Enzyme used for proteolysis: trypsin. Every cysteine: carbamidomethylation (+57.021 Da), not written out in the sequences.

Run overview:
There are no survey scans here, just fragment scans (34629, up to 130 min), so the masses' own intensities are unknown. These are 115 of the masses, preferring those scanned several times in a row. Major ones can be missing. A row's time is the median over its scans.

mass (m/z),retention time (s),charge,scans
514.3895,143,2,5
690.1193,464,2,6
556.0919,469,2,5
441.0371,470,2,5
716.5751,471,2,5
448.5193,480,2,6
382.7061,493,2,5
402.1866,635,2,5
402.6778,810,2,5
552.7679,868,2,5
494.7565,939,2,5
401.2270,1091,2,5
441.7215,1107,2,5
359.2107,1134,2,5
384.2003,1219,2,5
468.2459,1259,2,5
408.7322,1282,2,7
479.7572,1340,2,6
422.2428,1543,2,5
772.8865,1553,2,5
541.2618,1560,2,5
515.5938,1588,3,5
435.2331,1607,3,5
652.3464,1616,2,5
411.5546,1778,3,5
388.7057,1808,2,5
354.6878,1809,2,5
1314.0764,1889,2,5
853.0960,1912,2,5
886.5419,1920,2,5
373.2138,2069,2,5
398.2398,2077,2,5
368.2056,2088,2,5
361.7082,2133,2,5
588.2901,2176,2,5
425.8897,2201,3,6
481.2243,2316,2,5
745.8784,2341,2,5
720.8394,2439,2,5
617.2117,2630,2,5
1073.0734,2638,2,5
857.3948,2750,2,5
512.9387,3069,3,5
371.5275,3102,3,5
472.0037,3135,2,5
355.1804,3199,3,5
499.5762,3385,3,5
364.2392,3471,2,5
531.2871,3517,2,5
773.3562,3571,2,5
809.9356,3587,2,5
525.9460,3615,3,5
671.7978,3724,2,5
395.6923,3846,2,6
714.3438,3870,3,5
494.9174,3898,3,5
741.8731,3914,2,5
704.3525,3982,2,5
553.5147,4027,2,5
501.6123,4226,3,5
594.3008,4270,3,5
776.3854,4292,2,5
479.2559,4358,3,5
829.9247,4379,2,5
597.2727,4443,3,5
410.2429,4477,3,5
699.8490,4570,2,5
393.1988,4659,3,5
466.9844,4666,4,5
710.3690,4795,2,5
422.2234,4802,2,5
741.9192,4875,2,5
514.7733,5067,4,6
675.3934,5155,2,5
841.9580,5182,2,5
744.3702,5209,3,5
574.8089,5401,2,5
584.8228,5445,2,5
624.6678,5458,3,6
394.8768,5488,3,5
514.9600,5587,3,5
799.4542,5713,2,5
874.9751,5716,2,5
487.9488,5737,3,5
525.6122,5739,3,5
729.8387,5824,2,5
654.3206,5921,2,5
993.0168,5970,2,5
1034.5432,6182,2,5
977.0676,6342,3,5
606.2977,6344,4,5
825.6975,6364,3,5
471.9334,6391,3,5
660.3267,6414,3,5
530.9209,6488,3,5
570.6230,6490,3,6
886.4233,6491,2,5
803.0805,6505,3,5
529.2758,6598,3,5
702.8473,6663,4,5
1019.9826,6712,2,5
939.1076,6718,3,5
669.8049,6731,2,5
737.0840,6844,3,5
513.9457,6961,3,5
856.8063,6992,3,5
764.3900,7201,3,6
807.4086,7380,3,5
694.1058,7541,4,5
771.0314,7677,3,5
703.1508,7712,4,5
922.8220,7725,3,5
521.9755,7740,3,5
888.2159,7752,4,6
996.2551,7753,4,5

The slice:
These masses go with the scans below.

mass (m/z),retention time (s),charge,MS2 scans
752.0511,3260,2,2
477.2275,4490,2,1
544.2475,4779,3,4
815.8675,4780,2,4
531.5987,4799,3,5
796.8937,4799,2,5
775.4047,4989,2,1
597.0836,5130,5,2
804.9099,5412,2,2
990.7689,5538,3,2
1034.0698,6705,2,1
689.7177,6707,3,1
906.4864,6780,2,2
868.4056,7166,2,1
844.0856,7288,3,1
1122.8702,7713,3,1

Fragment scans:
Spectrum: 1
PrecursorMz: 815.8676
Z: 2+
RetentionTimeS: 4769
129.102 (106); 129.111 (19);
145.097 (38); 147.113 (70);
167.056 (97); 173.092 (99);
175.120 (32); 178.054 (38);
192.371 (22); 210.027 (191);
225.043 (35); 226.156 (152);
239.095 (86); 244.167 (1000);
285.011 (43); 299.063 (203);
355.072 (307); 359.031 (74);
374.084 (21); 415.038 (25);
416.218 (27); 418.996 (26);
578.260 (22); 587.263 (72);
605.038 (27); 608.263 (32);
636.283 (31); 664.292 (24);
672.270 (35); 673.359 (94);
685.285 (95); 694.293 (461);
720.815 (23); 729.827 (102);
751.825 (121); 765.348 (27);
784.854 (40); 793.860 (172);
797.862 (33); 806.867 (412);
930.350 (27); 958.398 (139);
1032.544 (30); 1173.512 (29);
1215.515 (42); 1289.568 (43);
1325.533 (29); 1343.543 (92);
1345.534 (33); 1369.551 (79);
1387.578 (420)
ID: TALGDISFDEKGDPK + a calcium ion in place of two protons (+37.947 Da) (site open) [90%]
Marked peaks: y2 (244.167); b13^2 (694.293); b13 (1387.578); parent-H2O^2 (806.867); y2-H2O (226.156); b9 (958.398); y1-H2O (129.102); y13^2 (729.827); b2 (173.092); b13-H2O^2 (685.285); y6 (673.359); b13-H2O (1369.551); y10^2 (587.263); y1 (147.113); b11 (1215.515); a2 (145.097); y12 (1345.534); b11^2 (608.263); y10 (1173.512); y14^2 (765.348); y4 (416.218); y12-H2O^2 (664.292); y13-H2O^2 (720.815); y10-H2O^2 (578.260)

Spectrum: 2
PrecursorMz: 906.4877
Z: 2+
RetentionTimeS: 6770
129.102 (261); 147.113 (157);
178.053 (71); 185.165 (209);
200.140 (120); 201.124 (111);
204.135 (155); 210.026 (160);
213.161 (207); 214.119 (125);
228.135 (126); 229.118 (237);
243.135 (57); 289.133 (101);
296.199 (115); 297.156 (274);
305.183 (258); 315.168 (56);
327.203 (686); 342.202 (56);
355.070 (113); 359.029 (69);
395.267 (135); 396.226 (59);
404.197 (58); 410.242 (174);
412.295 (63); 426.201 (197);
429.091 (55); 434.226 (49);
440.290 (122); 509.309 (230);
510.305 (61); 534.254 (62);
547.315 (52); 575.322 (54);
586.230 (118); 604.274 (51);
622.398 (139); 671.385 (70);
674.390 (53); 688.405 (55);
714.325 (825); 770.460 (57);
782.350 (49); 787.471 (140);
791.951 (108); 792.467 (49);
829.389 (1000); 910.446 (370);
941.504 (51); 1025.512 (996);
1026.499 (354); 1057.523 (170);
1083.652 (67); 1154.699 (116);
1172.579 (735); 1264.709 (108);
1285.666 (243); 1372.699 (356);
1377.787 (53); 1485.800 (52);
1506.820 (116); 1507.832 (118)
ID: LVNLSLFPVPQAECKP [99%]
Marked peaks: y7 (829.389); y9 (1025.512); y6-H2O (714.325); y10 (1172.579); b3 (327.203); y8-H2O (910.446); y12 (1372.699); int PQA (297.156); y11 (1285.666); b5-H2O (509.309); a2 (185.165); b2 (213.161); int PQAE (426.201); b7 (787.471); b6-H2O (622.398); int NL (228.135); int VN (214.119); b4 (440.290); int NL-CO (200.140); int PQAEC (586.230); int LS (201.124); int CK (289.133); a4 (412.295); int VPQA (396.226); y3 (404.197); int NLS (315.168); y5 (604.274)
Likely interfering peptide: VEIEWAGRPLILETGK, charge 2, m/z 906.01; its peaks: y1 (147.113); y2 (204.135); b2 (229.118); y3 (305.183); b3 (342.202); y4 (434.226); y10 (1083.652); y11 (1154.699); b11 (1264.709); b12 (1377.787)

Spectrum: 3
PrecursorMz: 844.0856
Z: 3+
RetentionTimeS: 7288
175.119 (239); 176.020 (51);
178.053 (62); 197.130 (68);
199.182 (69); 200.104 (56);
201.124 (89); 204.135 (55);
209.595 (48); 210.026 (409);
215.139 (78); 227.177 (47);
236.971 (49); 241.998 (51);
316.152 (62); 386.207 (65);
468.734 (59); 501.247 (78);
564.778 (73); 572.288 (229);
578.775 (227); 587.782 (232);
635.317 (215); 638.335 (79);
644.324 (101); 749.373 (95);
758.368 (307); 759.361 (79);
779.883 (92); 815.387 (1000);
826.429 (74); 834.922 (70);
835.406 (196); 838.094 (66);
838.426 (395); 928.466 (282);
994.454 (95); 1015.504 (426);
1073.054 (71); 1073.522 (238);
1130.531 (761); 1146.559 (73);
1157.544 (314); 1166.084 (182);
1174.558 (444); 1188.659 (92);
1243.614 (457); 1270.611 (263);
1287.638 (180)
ID: QAADLRPSDGYIIDSLGWAYYR [99%]
Marked peaks: y6 (815.387); y9 (1130.531); y10 (1243.614); b11 (1174.558); y8 (1015.504); b11-NH3 (1157.544); y5 (758.368); y7 (928.466); b12-NH3 (1270.611); y1 (175.119); b11^2 (587.782); y4 (572.288); b11-H2O^2 (578.775); b12-H2O^2 (635.317); y20^2 (1166.084); b12 (1287.638); b12^2 (644.324); b10-NH3 (994.454); b14-H2O^2 (749.373); y13-H2O^2 (779.883); int SL (201.124); b6-NH3 (638.335); y3 (501.247); a11 (1146.559); y18^2 (1073.054); int II-CO (199.182); parent-H2O^3 (838.094); int IDS (316.152); b9-H2O^2 (468.734); b2 (200.104); int II (227.177)

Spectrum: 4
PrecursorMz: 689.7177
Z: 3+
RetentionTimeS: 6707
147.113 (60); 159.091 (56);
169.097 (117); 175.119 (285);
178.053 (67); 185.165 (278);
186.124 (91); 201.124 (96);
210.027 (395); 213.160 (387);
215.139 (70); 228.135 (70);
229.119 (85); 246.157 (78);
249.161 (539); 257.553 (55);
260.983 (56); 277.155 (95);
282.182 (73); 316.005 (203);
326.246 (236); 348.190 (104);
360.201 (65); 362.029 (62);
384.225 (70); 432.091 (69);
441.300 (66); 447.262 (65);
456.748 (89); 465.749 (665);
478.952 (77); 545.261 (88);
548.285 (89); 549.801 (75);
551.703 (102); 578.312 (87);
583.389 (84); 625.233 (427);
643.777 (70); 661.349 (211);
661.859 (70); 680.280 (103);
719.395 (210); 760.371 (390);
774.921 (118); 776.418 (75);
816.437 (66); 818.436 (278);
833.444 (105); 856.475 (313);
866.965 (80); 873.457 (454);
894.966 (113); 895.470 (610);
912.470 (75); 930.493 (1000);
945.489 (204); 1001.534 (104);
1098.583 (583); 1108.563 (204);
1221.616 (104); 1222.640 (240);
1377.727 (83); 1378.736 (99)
ID: VLLVSAASDLPAPGTDLVSGGK [99%]
Marked peaks: y10 (930.493); y10^2 (465.749); y12 (1098.583); b2 (213.160); b9 (856.475); a2 (185.165); b3 (326.246); y9 (833.444); y11 (1001.534); y4 (348.190); y2-H2O (186.124); y10-H2O^2 (456.748); b6 (583.389); y10-H2O (912.470); y8 (776.418); y12^2 (549.801); int LPA (282.182); y5 (447.262); y1 (147.113)

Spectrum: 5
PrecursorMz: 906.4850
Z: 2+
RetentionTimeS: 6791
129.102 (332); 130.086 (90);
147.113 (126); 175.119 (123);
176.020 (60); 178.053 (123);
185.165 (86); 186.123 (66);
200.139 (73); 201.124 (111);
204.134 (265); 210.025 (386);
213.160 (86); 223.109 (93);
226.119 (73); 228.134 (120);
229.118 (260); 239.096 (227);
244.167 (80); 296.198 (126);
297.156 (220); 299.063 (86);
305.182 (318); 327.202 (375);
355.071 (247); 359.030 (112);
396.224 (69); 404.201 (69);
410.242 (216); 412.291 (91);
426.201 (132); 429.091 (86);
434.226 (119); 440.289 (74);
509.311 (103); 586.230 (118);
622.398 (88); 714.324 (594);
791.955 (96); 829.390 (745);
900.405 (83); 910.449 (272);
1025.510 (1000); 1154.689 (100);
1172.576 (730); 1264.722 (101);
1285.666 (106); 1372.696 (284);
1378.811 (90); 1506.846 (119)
The same precursor as scan 2 and at about the same time. Recurring here: scan 2's b3, b4, y3, y7, y9, y10, y11 and y12.
ID: LVNLSLFPVPQAECKP [90%]
Marked peaks: y9 (1025.510); y7 (829.390); y10 (1172.576); y6-H2O (714.324); b3 (327.202); y12 (1372.696); y8-H2O (910.449); int PQA (297.156); int PQAE (426.201); int NL (228.134); int PQAEC (586.230); int LS (201.124); y11 (1285.666); b5-H2O (509.311); a4 (412.291); b6-H2O (622.398); b2 (213.160); a2 (185.165); y2 (244.167); b4 (440.289); int NL-CO (200.139); int PQ (226.119); y3 (404.201); int VPQA (396.224)

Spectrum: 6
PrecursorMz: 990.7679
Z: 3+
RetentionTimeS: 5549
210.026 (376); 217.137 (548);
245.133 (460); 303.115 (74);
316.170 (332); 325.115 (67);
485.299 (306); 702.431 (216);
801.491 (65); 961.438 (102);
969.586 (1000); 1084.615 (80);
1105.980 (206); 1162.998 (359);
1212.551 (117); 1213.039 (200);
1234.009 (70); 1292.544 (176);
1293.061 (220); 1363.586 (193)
ID: IMAACVNCEGQDDDCFDPAVNTALKR [90%]
Marked peaks: y9 (969.586); a2 (217.137); b2 (245.133); y20^2 (1162.998); b3 (316.170); y9^2 (485.299); y6 (702.431); y19^2 (1105.980); y24^2 (1363.586); y22^2 (1292.544); y21^2 (1212.551); y17^2 (961.438); y10 (1084.615); int AAC (303.115); y7 (801.491)

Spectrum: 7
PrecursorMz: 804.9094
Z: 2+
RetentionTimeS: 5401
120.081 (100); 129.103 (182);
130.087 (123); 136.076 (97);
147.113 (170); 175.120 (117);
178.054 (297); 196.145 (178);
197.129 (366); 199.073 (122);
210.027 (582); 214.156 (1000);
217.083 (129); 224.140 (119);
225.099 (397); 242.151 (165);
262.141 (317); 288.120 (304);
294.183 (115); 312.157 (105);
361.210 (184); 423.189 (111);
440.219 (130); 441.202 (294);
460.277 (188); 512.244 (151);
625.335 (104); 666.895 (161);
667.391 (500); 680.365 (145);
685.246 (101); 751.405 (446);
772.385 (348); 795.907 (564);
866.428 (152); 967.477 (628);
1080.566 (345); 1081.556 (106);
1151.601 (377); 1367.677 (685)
ID: QISEALTDAGYVVDK [99%]
Marked peaks: a2 (214.156); y13 (1367.677); y9 (967.477); parent-H2O^2 (795.907); y7 (751.405); y11 (1151.601); y10 (1080.566); y2 (262.141); int SEA (288.120); b4-NH3 (441.202); y4 (460.277); y3 (361.210); y1-H2O (129.103); y1 (147.113); b2 (242.151); y8 (866.428); y6 (680.365); b4-H2O (440.219); int SE (217.083); y1-NH3 (130.087); int SE-H2O (199.073); b2-H2O (224.140); b3-NH3 (312.157); imm Y (136.076)

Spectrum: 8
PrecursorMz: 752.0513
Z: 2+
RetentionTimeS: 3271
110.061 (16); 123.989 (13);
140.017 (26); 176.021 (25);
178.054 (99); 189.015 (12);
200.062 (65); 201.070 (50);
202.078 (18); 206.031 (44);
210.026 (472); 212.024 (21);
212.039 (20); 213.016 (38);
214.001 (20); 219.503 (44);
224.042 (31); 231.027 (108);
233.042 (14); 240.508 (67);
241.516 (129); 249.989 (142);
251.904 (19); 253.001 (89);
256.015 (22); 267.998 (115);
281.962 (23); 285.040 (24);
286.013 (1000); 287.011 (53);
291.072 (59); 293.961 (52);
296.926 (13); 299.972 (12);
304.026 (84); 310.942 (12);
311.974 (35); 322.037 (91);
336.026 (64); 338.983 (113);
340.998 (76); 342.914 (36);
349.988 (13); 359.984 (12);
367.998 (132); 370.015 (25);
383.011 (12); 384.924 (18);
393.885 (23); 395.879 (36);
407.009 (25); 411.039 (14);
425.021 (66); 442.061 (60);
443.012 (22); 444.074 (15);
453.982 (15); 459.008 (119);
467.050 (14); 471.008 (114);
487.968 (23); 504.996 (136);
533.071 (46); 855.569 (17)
ID: no confident match

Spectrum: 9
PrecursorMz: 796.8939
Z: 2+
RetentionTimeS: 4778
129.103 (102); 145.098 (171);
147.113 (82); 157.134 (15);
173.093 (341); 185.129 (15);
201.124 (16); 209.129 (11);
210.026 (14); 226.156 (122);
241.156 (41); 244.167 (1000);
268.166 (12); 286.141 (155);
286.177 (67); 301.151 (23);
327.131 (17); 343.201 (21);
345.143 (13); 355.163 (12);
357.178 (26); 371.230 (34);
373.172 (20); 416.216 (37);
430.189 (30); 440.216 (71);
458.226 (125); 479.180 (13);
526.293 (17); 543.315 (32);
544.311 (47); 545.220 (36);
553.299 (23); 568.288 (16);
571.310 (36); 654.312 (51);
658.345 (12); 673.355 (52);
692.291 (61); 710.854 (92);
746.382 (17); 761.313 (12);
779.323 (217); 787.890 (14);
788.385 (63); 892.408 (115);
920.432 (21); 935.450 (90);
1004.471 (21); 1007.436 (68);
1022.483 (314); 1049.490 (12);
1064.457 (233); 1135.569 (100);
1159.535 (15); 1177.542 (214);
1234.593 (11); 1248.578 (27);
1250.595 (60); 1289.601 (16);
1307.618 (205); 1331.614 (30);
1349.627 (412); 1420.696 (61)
Compared with scan 1, the neutral mass is about 37.95 Da lighter. The peaks in common include that scan's b2, y1, y2, y4 and y6. Moved by the same mass, divided by the ion's charge: scan 1's b9 to 920.432, b13 to 1349.627, y10 to 1135.569, y10^2 to 568.288, y13^2 to 710.854.
ID: TALGDISFDEKGDPK [99%]
Marked peaks: y2 (244.167); b13 (1349.627); b2 (173.093); y9 (1022.483); y12 (1307.618); a2 (145.098); int LGD (286.141); b5 (458.226); y2-H2O (226.156); y1-H2O (129.103); y10 (1135.569); y13^2 (710.854); y8 (935.450); y1 (147.113); b5-H2O (440.216); b3 (286.177); y7 (788.385); y13 (1420.696); y11 (1250.595); y6 (673.355); y12^2 (654.312); y5 (544.311); y4 (416.216); b6 (571.310); a6 (543.315); b13-H2O (1331.614); int ALGD (357.178); int KGD (301.151); b6-H2O (553.299); b4 (343.201); y9-H2O (1004.471); b9 (920.432); int DEK (373.172); y12-H2O (1289.601); int IS (201.124); y10^2 (568.288); int AL (185.129); int AL-CO (157.134); parent-H2O^2 (787.890); int SFDE (479.180); b7 (658.345); b3-H2O (268.166); b10 (1049.490); int DEK-H2O (355.163); b12 (1234.593)

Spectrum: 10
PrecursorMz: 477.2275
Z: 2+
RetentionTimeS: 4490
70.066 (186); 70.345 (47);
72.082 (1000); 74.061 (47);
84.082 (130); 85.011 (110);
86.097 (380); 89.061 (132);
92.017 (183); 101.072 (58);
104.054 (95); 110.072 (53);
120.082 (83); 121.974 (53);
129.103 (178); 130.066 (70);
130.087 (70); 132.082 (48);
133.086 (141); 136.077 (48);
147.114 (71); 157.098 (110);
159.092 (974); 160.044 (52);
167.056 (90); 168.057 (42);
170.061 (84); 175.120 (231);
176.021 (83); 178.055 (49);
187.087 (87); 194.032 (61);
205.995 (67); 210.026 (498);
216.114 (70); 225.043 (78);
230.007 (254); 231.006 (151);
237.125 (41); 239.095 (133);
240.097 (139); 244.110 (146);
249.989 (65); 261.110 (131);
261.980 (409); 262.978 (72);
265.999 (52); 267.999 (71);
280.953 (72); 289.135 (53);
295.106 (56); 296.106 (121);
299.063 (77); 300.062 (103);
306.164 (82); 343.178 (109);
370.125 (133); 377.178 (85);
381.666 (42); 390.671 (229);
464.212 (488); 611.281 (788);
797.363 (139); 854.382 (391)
ID: VGWFSSDR [99%]
Marked peaks: imm V (72.082); imm W (159.092); y5 (611.281); y4 (464.212); y7 (854.382); y1 (175.120); y6-NH3^2 (390.671); a2 (129.103); int GW (244.110); y6 (797.363); b2 (157.098); b3 (343.178); y3 (377.178); imm F (120.082); int GW-CO (216.114)

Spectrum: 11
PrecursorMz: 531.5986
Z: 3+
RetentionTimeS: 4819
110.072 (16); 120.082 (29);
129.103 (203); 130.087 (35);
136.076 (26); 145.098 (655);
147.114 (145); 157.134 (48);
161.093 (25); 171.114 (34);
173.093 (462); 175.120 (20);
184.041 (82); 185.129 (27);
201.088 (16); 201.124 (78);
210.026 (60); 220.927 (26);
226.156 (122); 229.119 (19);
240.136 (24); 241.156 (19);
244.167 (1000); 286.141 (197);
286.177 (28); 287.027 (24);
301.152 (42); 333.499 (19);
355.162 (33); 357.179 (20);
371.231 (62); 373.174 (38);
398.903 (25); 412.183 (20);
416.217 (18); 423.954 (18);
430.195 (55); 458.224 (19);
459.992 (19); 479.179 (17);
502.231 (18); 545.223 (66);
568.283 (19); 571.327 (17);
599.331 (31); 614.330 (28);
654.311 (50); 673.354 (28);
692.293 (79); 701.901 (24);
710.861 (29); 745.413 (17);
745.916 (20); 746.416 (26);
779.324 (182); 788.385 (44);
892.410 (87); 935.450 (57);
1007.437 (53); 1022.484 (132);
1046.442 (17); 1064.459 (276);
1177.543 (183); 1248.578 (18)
Same neutral mass as scan 9, in a different charge state. Shared peaks include scan 9's y4, y6, y7, y8, y9, y10^2, y12^2 and y13^2.
ID: TALGDISFDEKGDPK [99%]
Marked peaks: y2 (244.167); a2 (145.098); b2 (173.093); y1-H2O (129.103); int LGD (286.141); y1 (147.114); y9 (1022.484); y2-H2O (226.156); int IS (201.124); y8 (935.450); int DEKG (430.195); y12^2 (654.311); int AL-CO (157.134); y7 (788.385); int KGD (301.152); int DEK (373.174); y1-NH3 (130.087); int LG (171.114); int DEK-H2O (355.162); imm F (120.082); y13^2 (710.861); y6 (673.354); b3 (286.177); int AL (185.129); int ALGD (357.179); b5 (458.224); int DI (229.119); y10^2 (568.283); y4 (416.217); int SFDE (479.179)

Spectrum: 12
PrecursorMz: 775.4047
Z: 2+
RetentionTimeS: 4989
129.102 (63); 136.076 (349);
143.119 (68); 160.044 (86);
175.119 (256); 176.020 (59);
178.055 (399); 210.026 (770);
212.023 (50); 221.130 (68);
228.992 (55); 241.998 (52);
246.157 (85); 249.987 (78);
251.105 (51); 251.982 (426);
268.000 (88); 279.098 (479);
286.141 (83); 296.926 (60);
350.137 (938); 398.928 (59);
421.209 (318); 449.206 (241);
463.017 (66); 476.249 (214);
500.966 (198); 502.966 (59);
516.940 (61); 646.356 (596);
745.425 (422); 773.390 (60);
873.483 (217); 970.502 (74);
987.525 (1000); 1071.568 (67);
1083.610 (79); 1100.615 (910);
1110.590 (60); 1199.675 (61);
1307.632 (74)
ID: YDAVINQVGITEAR isolated at M+1 [99%]
Marked peaks: y9 (987.525); b3 (350.137); y10 (1100.615); y6 (646.356); b2 (279.098); y7 (745.425); imm Y (136.076); a4 (421.209); y1 (175.119); b4 (449.206); y8 (873.483); y4 (476.249); y2 (246.157); int DAV (286.141); y9-NH3 (970.502); y11 (1199.675); a2 (251.105)

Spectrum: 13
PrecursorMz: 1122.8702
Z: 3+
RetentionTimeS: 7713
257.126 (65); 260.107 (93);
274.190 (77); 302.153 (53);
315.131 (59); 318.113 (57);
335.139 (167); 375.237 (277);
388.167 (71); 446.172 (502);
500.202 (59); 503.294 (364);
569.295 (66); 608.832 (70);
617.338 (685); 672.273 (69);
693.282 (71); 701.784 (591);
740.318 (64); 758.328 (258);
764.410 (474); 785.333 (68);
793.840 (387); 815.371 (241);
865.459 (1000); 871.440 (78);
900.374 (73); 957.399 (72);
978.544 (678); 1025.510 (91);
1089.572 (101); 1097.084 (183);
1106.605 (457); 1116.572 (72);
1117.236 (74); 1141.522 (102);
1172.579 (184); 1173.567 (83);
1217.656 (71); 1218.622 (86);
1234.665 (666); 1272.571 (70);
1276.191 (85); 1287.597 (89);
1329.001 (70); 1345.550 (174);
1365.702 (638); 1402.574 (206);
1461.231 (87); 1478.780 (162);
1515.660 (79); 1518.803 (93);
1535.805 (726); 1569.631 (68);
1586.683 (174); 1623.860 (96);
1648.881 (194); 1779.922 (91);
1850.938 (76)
ID: MADQPEGTDNSAQGLAMLGLMQQLTFNGATVR isolated at M+1 [99%]
Marked peaks: y8 (865.459); y14 (1535.805); y6 (617.338); y9 (978.544); y11 (1234.665); y12 (1365.702); b4 (446.172); y7 (764.410); y10 (1106.605); y5 (503.294); y3 (375.237); b14 (1402.574); y15 (1648.881); b13 (1345.550); b16 (1586.683); y13 (1478.780); y10-NH3 (1089.572); y14-NH3 (1518.803); int MQ (260.107); y16 (1779.922); b15 (1515.660); y2 (274.190); y17 (1850.938); y11-NH3 (1217.656); int MQQ (388.167); y11-H2O^2 (608.832); b6 (672.273); b16-NH3 (1569.631); int QQ (257.126); int ADQ (315.131); int PEGTD (500.202); b3 (318.113); int MLG (302.153)

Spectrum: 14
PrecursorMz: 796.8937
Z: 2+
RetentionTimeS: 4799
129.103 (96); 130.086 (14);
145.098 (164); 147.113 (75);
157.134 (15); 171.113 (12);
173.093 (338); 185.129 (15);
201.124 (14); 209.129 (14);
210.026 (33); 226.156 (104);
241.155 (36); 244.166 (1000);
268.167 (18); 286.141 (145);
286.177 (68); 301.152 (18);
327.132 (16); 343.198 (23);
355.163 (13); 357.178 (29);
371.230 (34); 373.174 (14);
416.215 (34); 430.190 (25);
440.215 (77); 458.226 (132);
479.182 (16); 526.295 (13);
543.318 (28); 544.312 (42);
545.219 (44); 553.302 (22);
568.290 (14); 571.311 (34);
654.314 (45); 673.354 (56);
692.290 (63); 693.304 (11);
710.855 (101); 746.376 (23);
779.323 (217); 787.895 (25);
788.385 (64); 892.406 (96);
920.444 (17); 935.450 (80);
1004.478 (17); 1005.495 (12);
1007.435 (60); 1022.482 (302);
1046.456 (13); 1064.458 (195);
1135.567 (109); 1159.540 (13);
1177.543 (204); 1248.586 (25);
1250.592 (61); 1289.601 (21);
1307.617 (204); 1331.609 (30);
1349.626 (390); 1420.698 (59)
The same precursor as scan 9 and at about the same time. Recurring here: that scan's y9, y10, y10^2, y11, y12, y12^2, y13 and y13^2.
ID: TALGDISFDEKGDPK [99%]
Marked peaks: y2 (244.166); b13 (1349.626); b2 (173.093); y9 (1022.482); y12 (1307.617); a2 (145.098); int LGD (286.141); b5 (458.226); y10 (1135.567); y2-H2O (226.156); y13^2 (710.855); y1-H2O (129.103); y8 (935.450); b5-H2O (440.215); y1 (147.113); b3 (286.177); y7 (788.385); y11 (1250.592); y13 (1420.698); y6 (673.354); y12^2 (654.314); y5 (544.312); y4 (416.215); b6 (571.311); b13-H2O (1331.609); int ALGD (357.178); a6 (543.318); parent-H2O^2 (787.895); b4 (343.198); y14^2 (746.376); b6-H2O (553.302); y12-H2O (1289.601); b3-H2O (268.167); int KGD (301.152); b9 (920.444); y9-H2O (1004.478); int SFDE (479.182); int AL (185.129); int AL-CO (157.134); y10^2 (568.290); int IS (201.124); y1-NH3 (130.086); int DEK (373.174); int DEK-H2O (355.163); int LG (171.113)

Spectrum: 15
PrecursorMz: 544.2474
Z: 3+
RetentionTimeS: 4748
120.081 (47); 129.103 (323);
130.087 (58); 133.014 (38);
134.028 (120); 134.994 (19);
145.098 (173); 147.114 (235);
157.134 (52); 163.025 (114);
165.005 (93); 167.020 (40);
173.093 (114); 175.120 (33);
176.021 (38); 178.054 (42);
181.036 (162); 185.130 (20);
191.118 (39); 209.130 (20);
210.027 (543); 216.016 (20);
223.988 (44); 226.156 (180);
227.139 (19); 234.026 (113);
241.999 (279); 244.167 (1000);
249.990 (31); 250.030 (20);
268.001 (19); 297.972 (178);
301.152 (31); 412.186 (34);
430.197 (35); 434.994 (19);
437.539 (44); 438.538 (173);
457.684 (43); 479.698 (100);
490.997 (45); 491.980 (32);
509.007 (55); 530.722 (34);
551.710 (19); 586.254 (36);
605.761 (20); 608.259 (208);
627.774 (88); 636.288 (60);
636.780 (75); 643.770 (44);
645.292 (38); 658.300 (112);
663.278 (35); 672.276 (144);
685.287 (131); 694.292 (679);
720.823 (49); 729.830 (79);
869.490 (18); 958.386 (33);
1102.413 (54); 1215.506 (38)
The same neutral mass as scan 1, at another charge and at about the same time. The peaks in common include scan 1's b2, b9, b13^2, y1, y2 and y13^2.
ID: TALGDISFDEKGDPK, carrying a calcium ion in place of two protons (+37.947 Da) at an undetermined site [90%]
Marked peaks: y2 (244.167); b13^2 (694.292); y1-H2O (129.103); y1 (147.114); y2-H2O (226.156); a2 (145.098); b13-H2O^2 (685.287); b2 (173.093); b12-H2O^2 (627.774); y13^2 (729.830); b12^2 (636.780); y1-NH3 (130.087); int AL-CO (157.134); y13-H2O^2 (720.823); imm F (120.081); int EKGD (430.197); y9^2 (530.722); b9 (958.386); int KGD (301.152); int AL (185.130); y2-NH3 (227.139)

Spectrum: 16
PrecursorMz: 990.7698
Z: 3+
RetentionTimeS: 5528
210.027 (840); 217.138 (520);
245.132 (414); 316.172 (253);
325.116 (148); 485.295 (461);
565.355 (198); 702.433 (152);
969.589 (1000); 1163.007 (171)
Same precursor as scan 6 and at about the same time. The peaks in common include scan 6's b2, b3, y6, y9, y9^2 and y20^2.
ID: IMAACVNCEGQDDDCFDPAVNTALKR [60%]
Marked peaks: y9 (969.589); a2 (217.138); y9^2 (485.295); b2 (245.132); b3 (316.172); y20^2 (1163.007); y6 (702.433)

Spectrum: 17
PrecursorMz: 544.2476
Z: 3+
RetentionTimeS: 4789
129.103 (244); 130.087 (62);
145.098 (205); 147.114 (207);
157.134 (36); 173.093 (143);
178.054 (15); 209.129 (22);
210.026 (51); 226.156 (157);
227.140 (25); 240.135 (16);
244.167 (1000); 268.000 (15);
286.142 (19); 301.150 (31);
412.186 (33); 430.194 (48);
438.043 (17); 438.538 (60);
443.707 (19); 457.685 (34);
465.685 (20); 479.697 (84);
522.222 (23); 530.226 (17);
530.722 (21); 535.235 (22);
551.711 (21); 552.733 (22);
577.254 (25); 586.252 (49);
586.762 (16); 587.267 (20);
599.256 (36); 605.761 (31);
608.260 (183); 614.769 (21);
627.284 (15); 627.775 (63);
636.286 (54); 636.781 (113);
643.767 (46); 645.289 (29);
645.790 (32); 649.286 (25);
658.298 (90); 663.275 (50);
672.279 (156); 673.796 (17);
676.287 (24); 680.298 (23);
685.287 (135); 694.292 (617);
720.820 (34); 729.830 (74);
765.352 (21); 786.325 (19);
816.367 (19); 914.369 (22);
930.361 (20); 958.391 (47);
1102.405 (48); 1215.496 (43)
The same neutral mass as scan 1, at another charge and at about the same time. Shared peaks include scan 1's b9, b11^2, b13^2, y1, y2, y10^2, y13^2 and y14^2.
ID: TALGDISFDEKGDPK with a calcium ion in place of two protons (+37.947 Da) (unlocalised) [90%]
Marked peaks: y2 (244.167); b13^2 (694.292); y1-H2O (129.103); y1 (147.114); a2 (145.098); b11^2 (608.260); y2-H2O (226.156); b2 (173.093); b13-H2O^2 (685.287); b12^2 (636.781); y13^2 (729.830); b12-H2O^2 (627.775); y1-NH3 (130.087); int EKGD (430.194); b9 (958.391); b11-H2O^2 (599.256); y13-H2O^2 (720.820); int KGD (301.150); y2-NH3 (227.140); y9^2 (530.722); y14^2 (765.352); y10^2 (587.267); int LGD (286.142)

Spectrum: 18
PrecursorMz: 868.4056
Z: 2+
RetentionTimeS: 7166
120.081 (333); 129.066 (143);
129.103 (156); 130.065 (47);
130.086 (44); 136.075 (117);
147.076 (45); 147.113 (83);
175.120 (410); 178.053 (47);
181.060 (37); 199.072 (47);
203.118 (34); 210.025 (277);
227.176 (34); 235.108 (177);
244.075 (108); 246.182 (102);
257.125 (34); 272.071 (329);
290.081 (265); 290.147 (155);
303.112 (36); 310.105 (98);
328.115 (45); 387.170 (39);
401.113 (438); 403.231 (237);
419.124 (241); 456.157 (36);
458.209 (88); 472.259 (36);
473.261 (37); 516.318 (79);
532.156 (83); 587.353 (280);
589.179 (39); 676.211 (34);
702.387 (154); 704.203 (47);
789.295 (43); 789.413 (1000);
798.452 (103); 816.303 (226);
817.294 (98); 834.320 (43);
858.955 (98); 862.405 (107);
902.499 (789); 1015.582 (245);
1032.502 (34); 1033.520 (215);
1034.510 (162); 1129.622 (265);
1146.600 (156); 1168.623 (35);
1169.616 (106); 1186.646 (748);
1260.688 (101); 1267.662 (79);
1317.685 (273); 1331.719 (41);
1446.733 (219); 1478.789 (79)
ID: ECEMGNLISDAILDR [99%]
Marked peaks: y7 (789.413); y8 (902.499); y11 (1186.646); b3-H2O (401.113); y1 (175.120); b2-H2O (272.071); y5 (587.353); y12 (1317.685); b2 (290.081); y10 (1129.622); y9 (1015.582); b3 (419.124); y3 (403.231); b7-H2O (816.303); y13 (1446.733); y2 (290.147); y6 (702.387); y11-NH3 (1169.616); b7-NH3 (817.294); b4-H2O (532.156); y4 (516.318); b6-NH3 (704.203); b7 (834.320); b5-H2O (589.179); int MGN (303.112); int LI (227.176)

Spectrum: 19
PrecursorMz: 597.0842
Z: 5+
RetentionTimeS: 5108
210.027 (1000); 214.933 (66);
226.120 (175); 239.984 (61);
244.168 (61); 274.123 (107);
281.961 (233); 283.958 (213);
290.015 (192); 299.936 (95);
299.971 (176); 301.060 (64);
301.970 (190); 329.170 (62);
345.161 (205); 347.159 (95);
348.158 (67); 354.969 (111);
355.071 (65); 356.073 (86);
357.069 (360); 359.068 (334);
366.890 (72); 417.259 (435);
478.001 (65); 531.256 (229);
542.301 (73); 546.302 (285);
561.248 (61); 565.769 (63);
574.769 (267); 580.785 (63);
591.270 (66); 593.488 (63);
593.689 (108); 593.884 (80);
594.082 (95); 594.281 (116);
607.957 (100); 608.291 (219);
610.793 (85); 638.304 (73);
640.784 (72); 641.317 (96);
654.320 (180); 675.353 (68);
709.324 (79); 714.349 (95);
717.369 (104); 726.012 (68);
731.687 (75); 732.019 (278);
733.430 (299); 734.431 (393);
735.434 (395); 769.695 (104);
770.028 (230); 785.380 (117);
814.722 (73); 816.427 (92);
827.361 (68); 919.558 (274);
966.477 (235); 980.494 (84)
ID: unidentified

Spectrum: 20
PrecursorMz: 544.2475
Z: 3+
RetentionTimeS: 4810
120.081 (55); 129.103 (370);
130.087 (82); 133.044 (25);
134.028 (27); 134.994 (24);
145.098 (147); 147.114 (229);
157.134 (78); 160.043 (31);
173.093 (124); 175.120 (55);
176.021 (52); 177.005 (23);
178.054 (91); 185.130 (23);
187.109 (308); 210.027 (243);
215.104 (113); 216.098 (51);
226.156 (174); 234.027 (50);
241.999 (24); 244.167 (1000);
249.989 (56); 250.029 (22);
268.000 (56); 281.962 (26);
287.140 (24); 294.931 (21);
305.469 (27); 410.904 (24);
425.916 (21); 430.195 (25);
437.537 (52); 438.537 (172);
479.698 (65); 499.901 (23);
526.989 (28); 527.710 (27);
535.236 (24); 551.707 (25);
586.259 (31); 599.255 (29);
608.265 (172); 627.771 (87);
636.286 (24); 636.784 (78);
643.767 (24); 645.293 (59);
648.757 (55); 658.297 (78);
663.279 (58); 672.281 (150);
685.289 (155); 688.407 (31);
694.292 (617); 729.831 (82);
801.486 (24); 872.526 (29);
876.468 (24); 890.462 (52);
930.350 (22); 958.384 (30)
ID: TALGDISFDEKGDPK with a calcium ion in place of two protons (+37.947 Da); the site is not settled [40%]
Marked peaks: y2 (244.167); b13^2 (694.292); y1-H2O (129.103); y1 (147.114); y2-H2O (226.156); b11^2 (608.265); b13-H2O^2 (685.289); a2 (145.098); b2 (173.093); b12-H2O^2 (627.771); y1-NH3 (130.087); y13^2 (729.831); b12^2 (636.784); int AL-CO (157.134); imm F (120.081); b9 (958.384); b11-H2O^2 (599.255); int DEKG (430.195); int AL (185.130)

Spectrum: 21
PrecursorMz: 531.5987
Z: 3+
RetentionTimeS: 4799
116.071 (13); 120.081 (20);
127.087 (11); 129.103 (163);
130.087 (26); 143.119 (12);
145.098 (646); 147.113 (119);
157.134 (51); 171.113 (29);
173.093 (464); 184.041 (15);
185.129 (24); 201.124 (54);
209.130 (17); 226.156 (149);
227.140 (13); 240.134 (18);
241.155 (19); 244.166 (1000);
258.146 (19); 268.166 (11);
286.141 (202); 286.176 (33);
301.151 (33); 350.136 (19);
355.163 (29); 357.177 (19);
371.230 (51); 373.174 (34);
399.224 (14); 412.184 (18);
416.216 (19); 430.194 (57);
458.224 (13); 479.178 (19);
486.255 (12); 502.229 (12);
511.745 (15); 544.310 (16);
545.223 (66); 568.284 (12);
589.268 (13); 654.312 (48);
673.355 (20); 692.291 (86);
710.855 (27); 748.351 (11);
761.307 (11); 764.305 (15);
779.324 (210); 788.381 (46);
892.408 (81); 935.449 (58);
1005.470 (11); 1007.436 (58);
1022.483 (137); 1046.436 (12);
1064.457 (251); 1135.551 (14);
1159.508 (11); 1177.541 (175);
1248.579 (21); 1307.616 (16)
Same precursor as scan 11 and at about the same time. The peaks in common include scan 11's y4, y6, y7, y8, y9, y10^2, y12^2 and y13^2.
ID: TALGDISFDEKGDPK [99%]
Marked peaks: y2 (244.166); a2 (145.098); b2 (173.093); int LGD (286.141); y1-H2O (129.103); y2-H2O (226.156); y9 (1022.483); y1 (147.113); y8 (935.449); int DEKG (430.194); int IS (201.124); int AL-CO (157.134); y12^2 (654.312); y7 (788.381); int DEK (373.174); int KGD (301.151); b3 (286.176); int LG (171.113); int DEK-H2O (355.163); y13^2 (710.855); y1-NH3 (130.087); int AL (185.129); y6 (673.355); imm F (120.081); int SFDE (479.178); int EK (258.146); int SFD (350.136); y4 (416.216); int ALGD (357.177); int EK-H2O (240.134); y5 (544.310); y12 (1307.616); y9^2 (511.745); int LGDI (399.224); b5 (458.224); y2-NH3 (227.140); y10^2 (568.284); int LG-CO (143.119); b3-H2O (268.166)

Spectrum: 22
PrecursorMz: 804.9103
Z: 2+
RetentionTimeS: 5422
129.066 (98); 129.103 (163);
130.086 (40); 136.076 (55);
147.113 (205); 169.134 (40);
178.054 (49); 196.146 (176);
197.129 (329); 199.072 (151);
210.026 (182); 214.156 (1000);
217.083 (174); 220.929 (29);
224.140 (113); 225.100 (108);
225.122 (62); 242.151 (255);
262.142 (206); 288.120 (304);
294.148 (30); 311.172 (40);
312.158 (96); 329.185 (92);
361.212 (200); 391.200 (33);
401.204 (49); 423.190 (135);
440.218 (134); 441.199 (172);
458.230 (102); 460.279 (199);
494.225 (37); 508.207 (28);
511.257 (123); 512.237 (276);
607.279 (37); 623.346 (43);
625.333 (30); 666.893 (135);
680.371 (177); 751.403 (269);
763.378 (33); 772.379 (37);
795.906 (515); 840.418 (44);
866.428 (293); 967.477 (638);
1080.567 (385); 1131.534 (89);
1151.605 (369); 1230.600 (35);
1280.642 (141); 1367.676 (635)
The same precursor as scan 7 and at about the same time. The peaks in common include that scan's y4, y6, y7, y8, y9, y10, y11 and y13.
ID: QISEALTDAGYVVDK [99%]
Marked peaks: a2 (214.156); y9 (967.477); y13 (1367.676); parent-H2O^2 (795.906); y10 (1080.567); y11 (1151.605); int SEA (288.120); y8 (866.428); b5-NH3 (512.237); y7 (751.403); b2 (242.151); y2 (262.142); y1 (147.113); y3 (361.212); y4 (460.279); y6 (680.371); int SE (217.083); b4-NH3 (441.199); y1-H2O (129.103); int SE-H2O (199.072); y12 (1280.642); b4-H2O (440.218); b5-H2O (511.257); b2-H2O (224.140); b4 (458.230); int AG (129.066); b3-NH3 (312.158); b3 (329.185); b11-H2O (1131.534); b2-NH3 (225.122); imm Y (136.076); int ISEA (401.204); b8-H2O (840.418); y5 (623.346); b3-H2O (311.172); y1-NH3 (130.086); b12-H2O (1230.600); int AGYV (391.200); b6-NH3 (625.333)

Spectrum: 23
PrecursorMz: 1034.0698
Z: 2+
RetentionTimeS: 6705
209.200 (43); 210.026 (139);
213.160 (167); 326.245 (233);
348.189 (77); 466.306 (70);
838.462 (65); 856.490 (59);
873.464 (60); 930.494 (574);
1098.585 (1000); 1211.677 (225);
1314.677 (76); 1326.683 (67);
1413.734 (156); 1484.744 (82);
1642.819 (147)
Same neutral mass as scan 4, in a different charge state and at about the same time. The peaks in common include scan 4's b2, b3, b9, y4, y10 and y12.
ID: VLLVSAASDLPAPGTDLVSGGK [90%]
Marked peaks: y12 (1098.585); y10 (930.494); b3 (326.245); y13 (1211.677); b2 (213.160); y15 (1413.734); y18 (1642.819); y16 (1484.744); y4 (348.189); y14 (1326.683); b9-H2O (838.462); b9 (856.490)

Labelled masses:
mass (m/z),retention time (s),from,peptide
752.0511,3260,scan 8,no label
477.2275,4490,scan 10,VGWFSSDR
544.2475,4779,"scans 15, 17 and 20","TALGDISFDEKGDPK and a calcium ion in place of two protons (+37.947 Da), position not fixed by the fragments"
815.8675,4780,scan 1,TALGDISFDEKGDPK with a calcium ion in place of two protons (+37.947 Da) (unlocalised)
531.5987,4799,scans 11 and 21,TALGDISFDEKGDPK
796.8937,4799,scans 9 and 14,TALGDISFDEKGDPK
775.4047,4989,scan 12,YDAVINQVGITEAR isolated at M+1
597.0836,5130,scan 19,no label
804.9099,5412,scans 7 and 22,QISEALTDAGYVVDK
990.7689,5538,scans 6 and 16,IMAACVNCEGQDDDCFDPAVNTALKR
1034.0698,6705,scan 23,VLLVSAASDLPAPGTDLVSGGK
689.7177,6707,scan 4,VLLVSAASDLPAPGTDLVSGGK
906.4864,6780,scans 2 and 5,LVNLSLFPVPQAECKP
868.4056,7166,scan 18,ECEMGNLISDAILDR
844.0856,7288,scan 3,QAADLRPSDGYIIDSLGWAYYR
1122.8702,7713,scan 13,MADQPEGTDNSAQGLAMLGLMQQLTFNGATVR isolated at M+1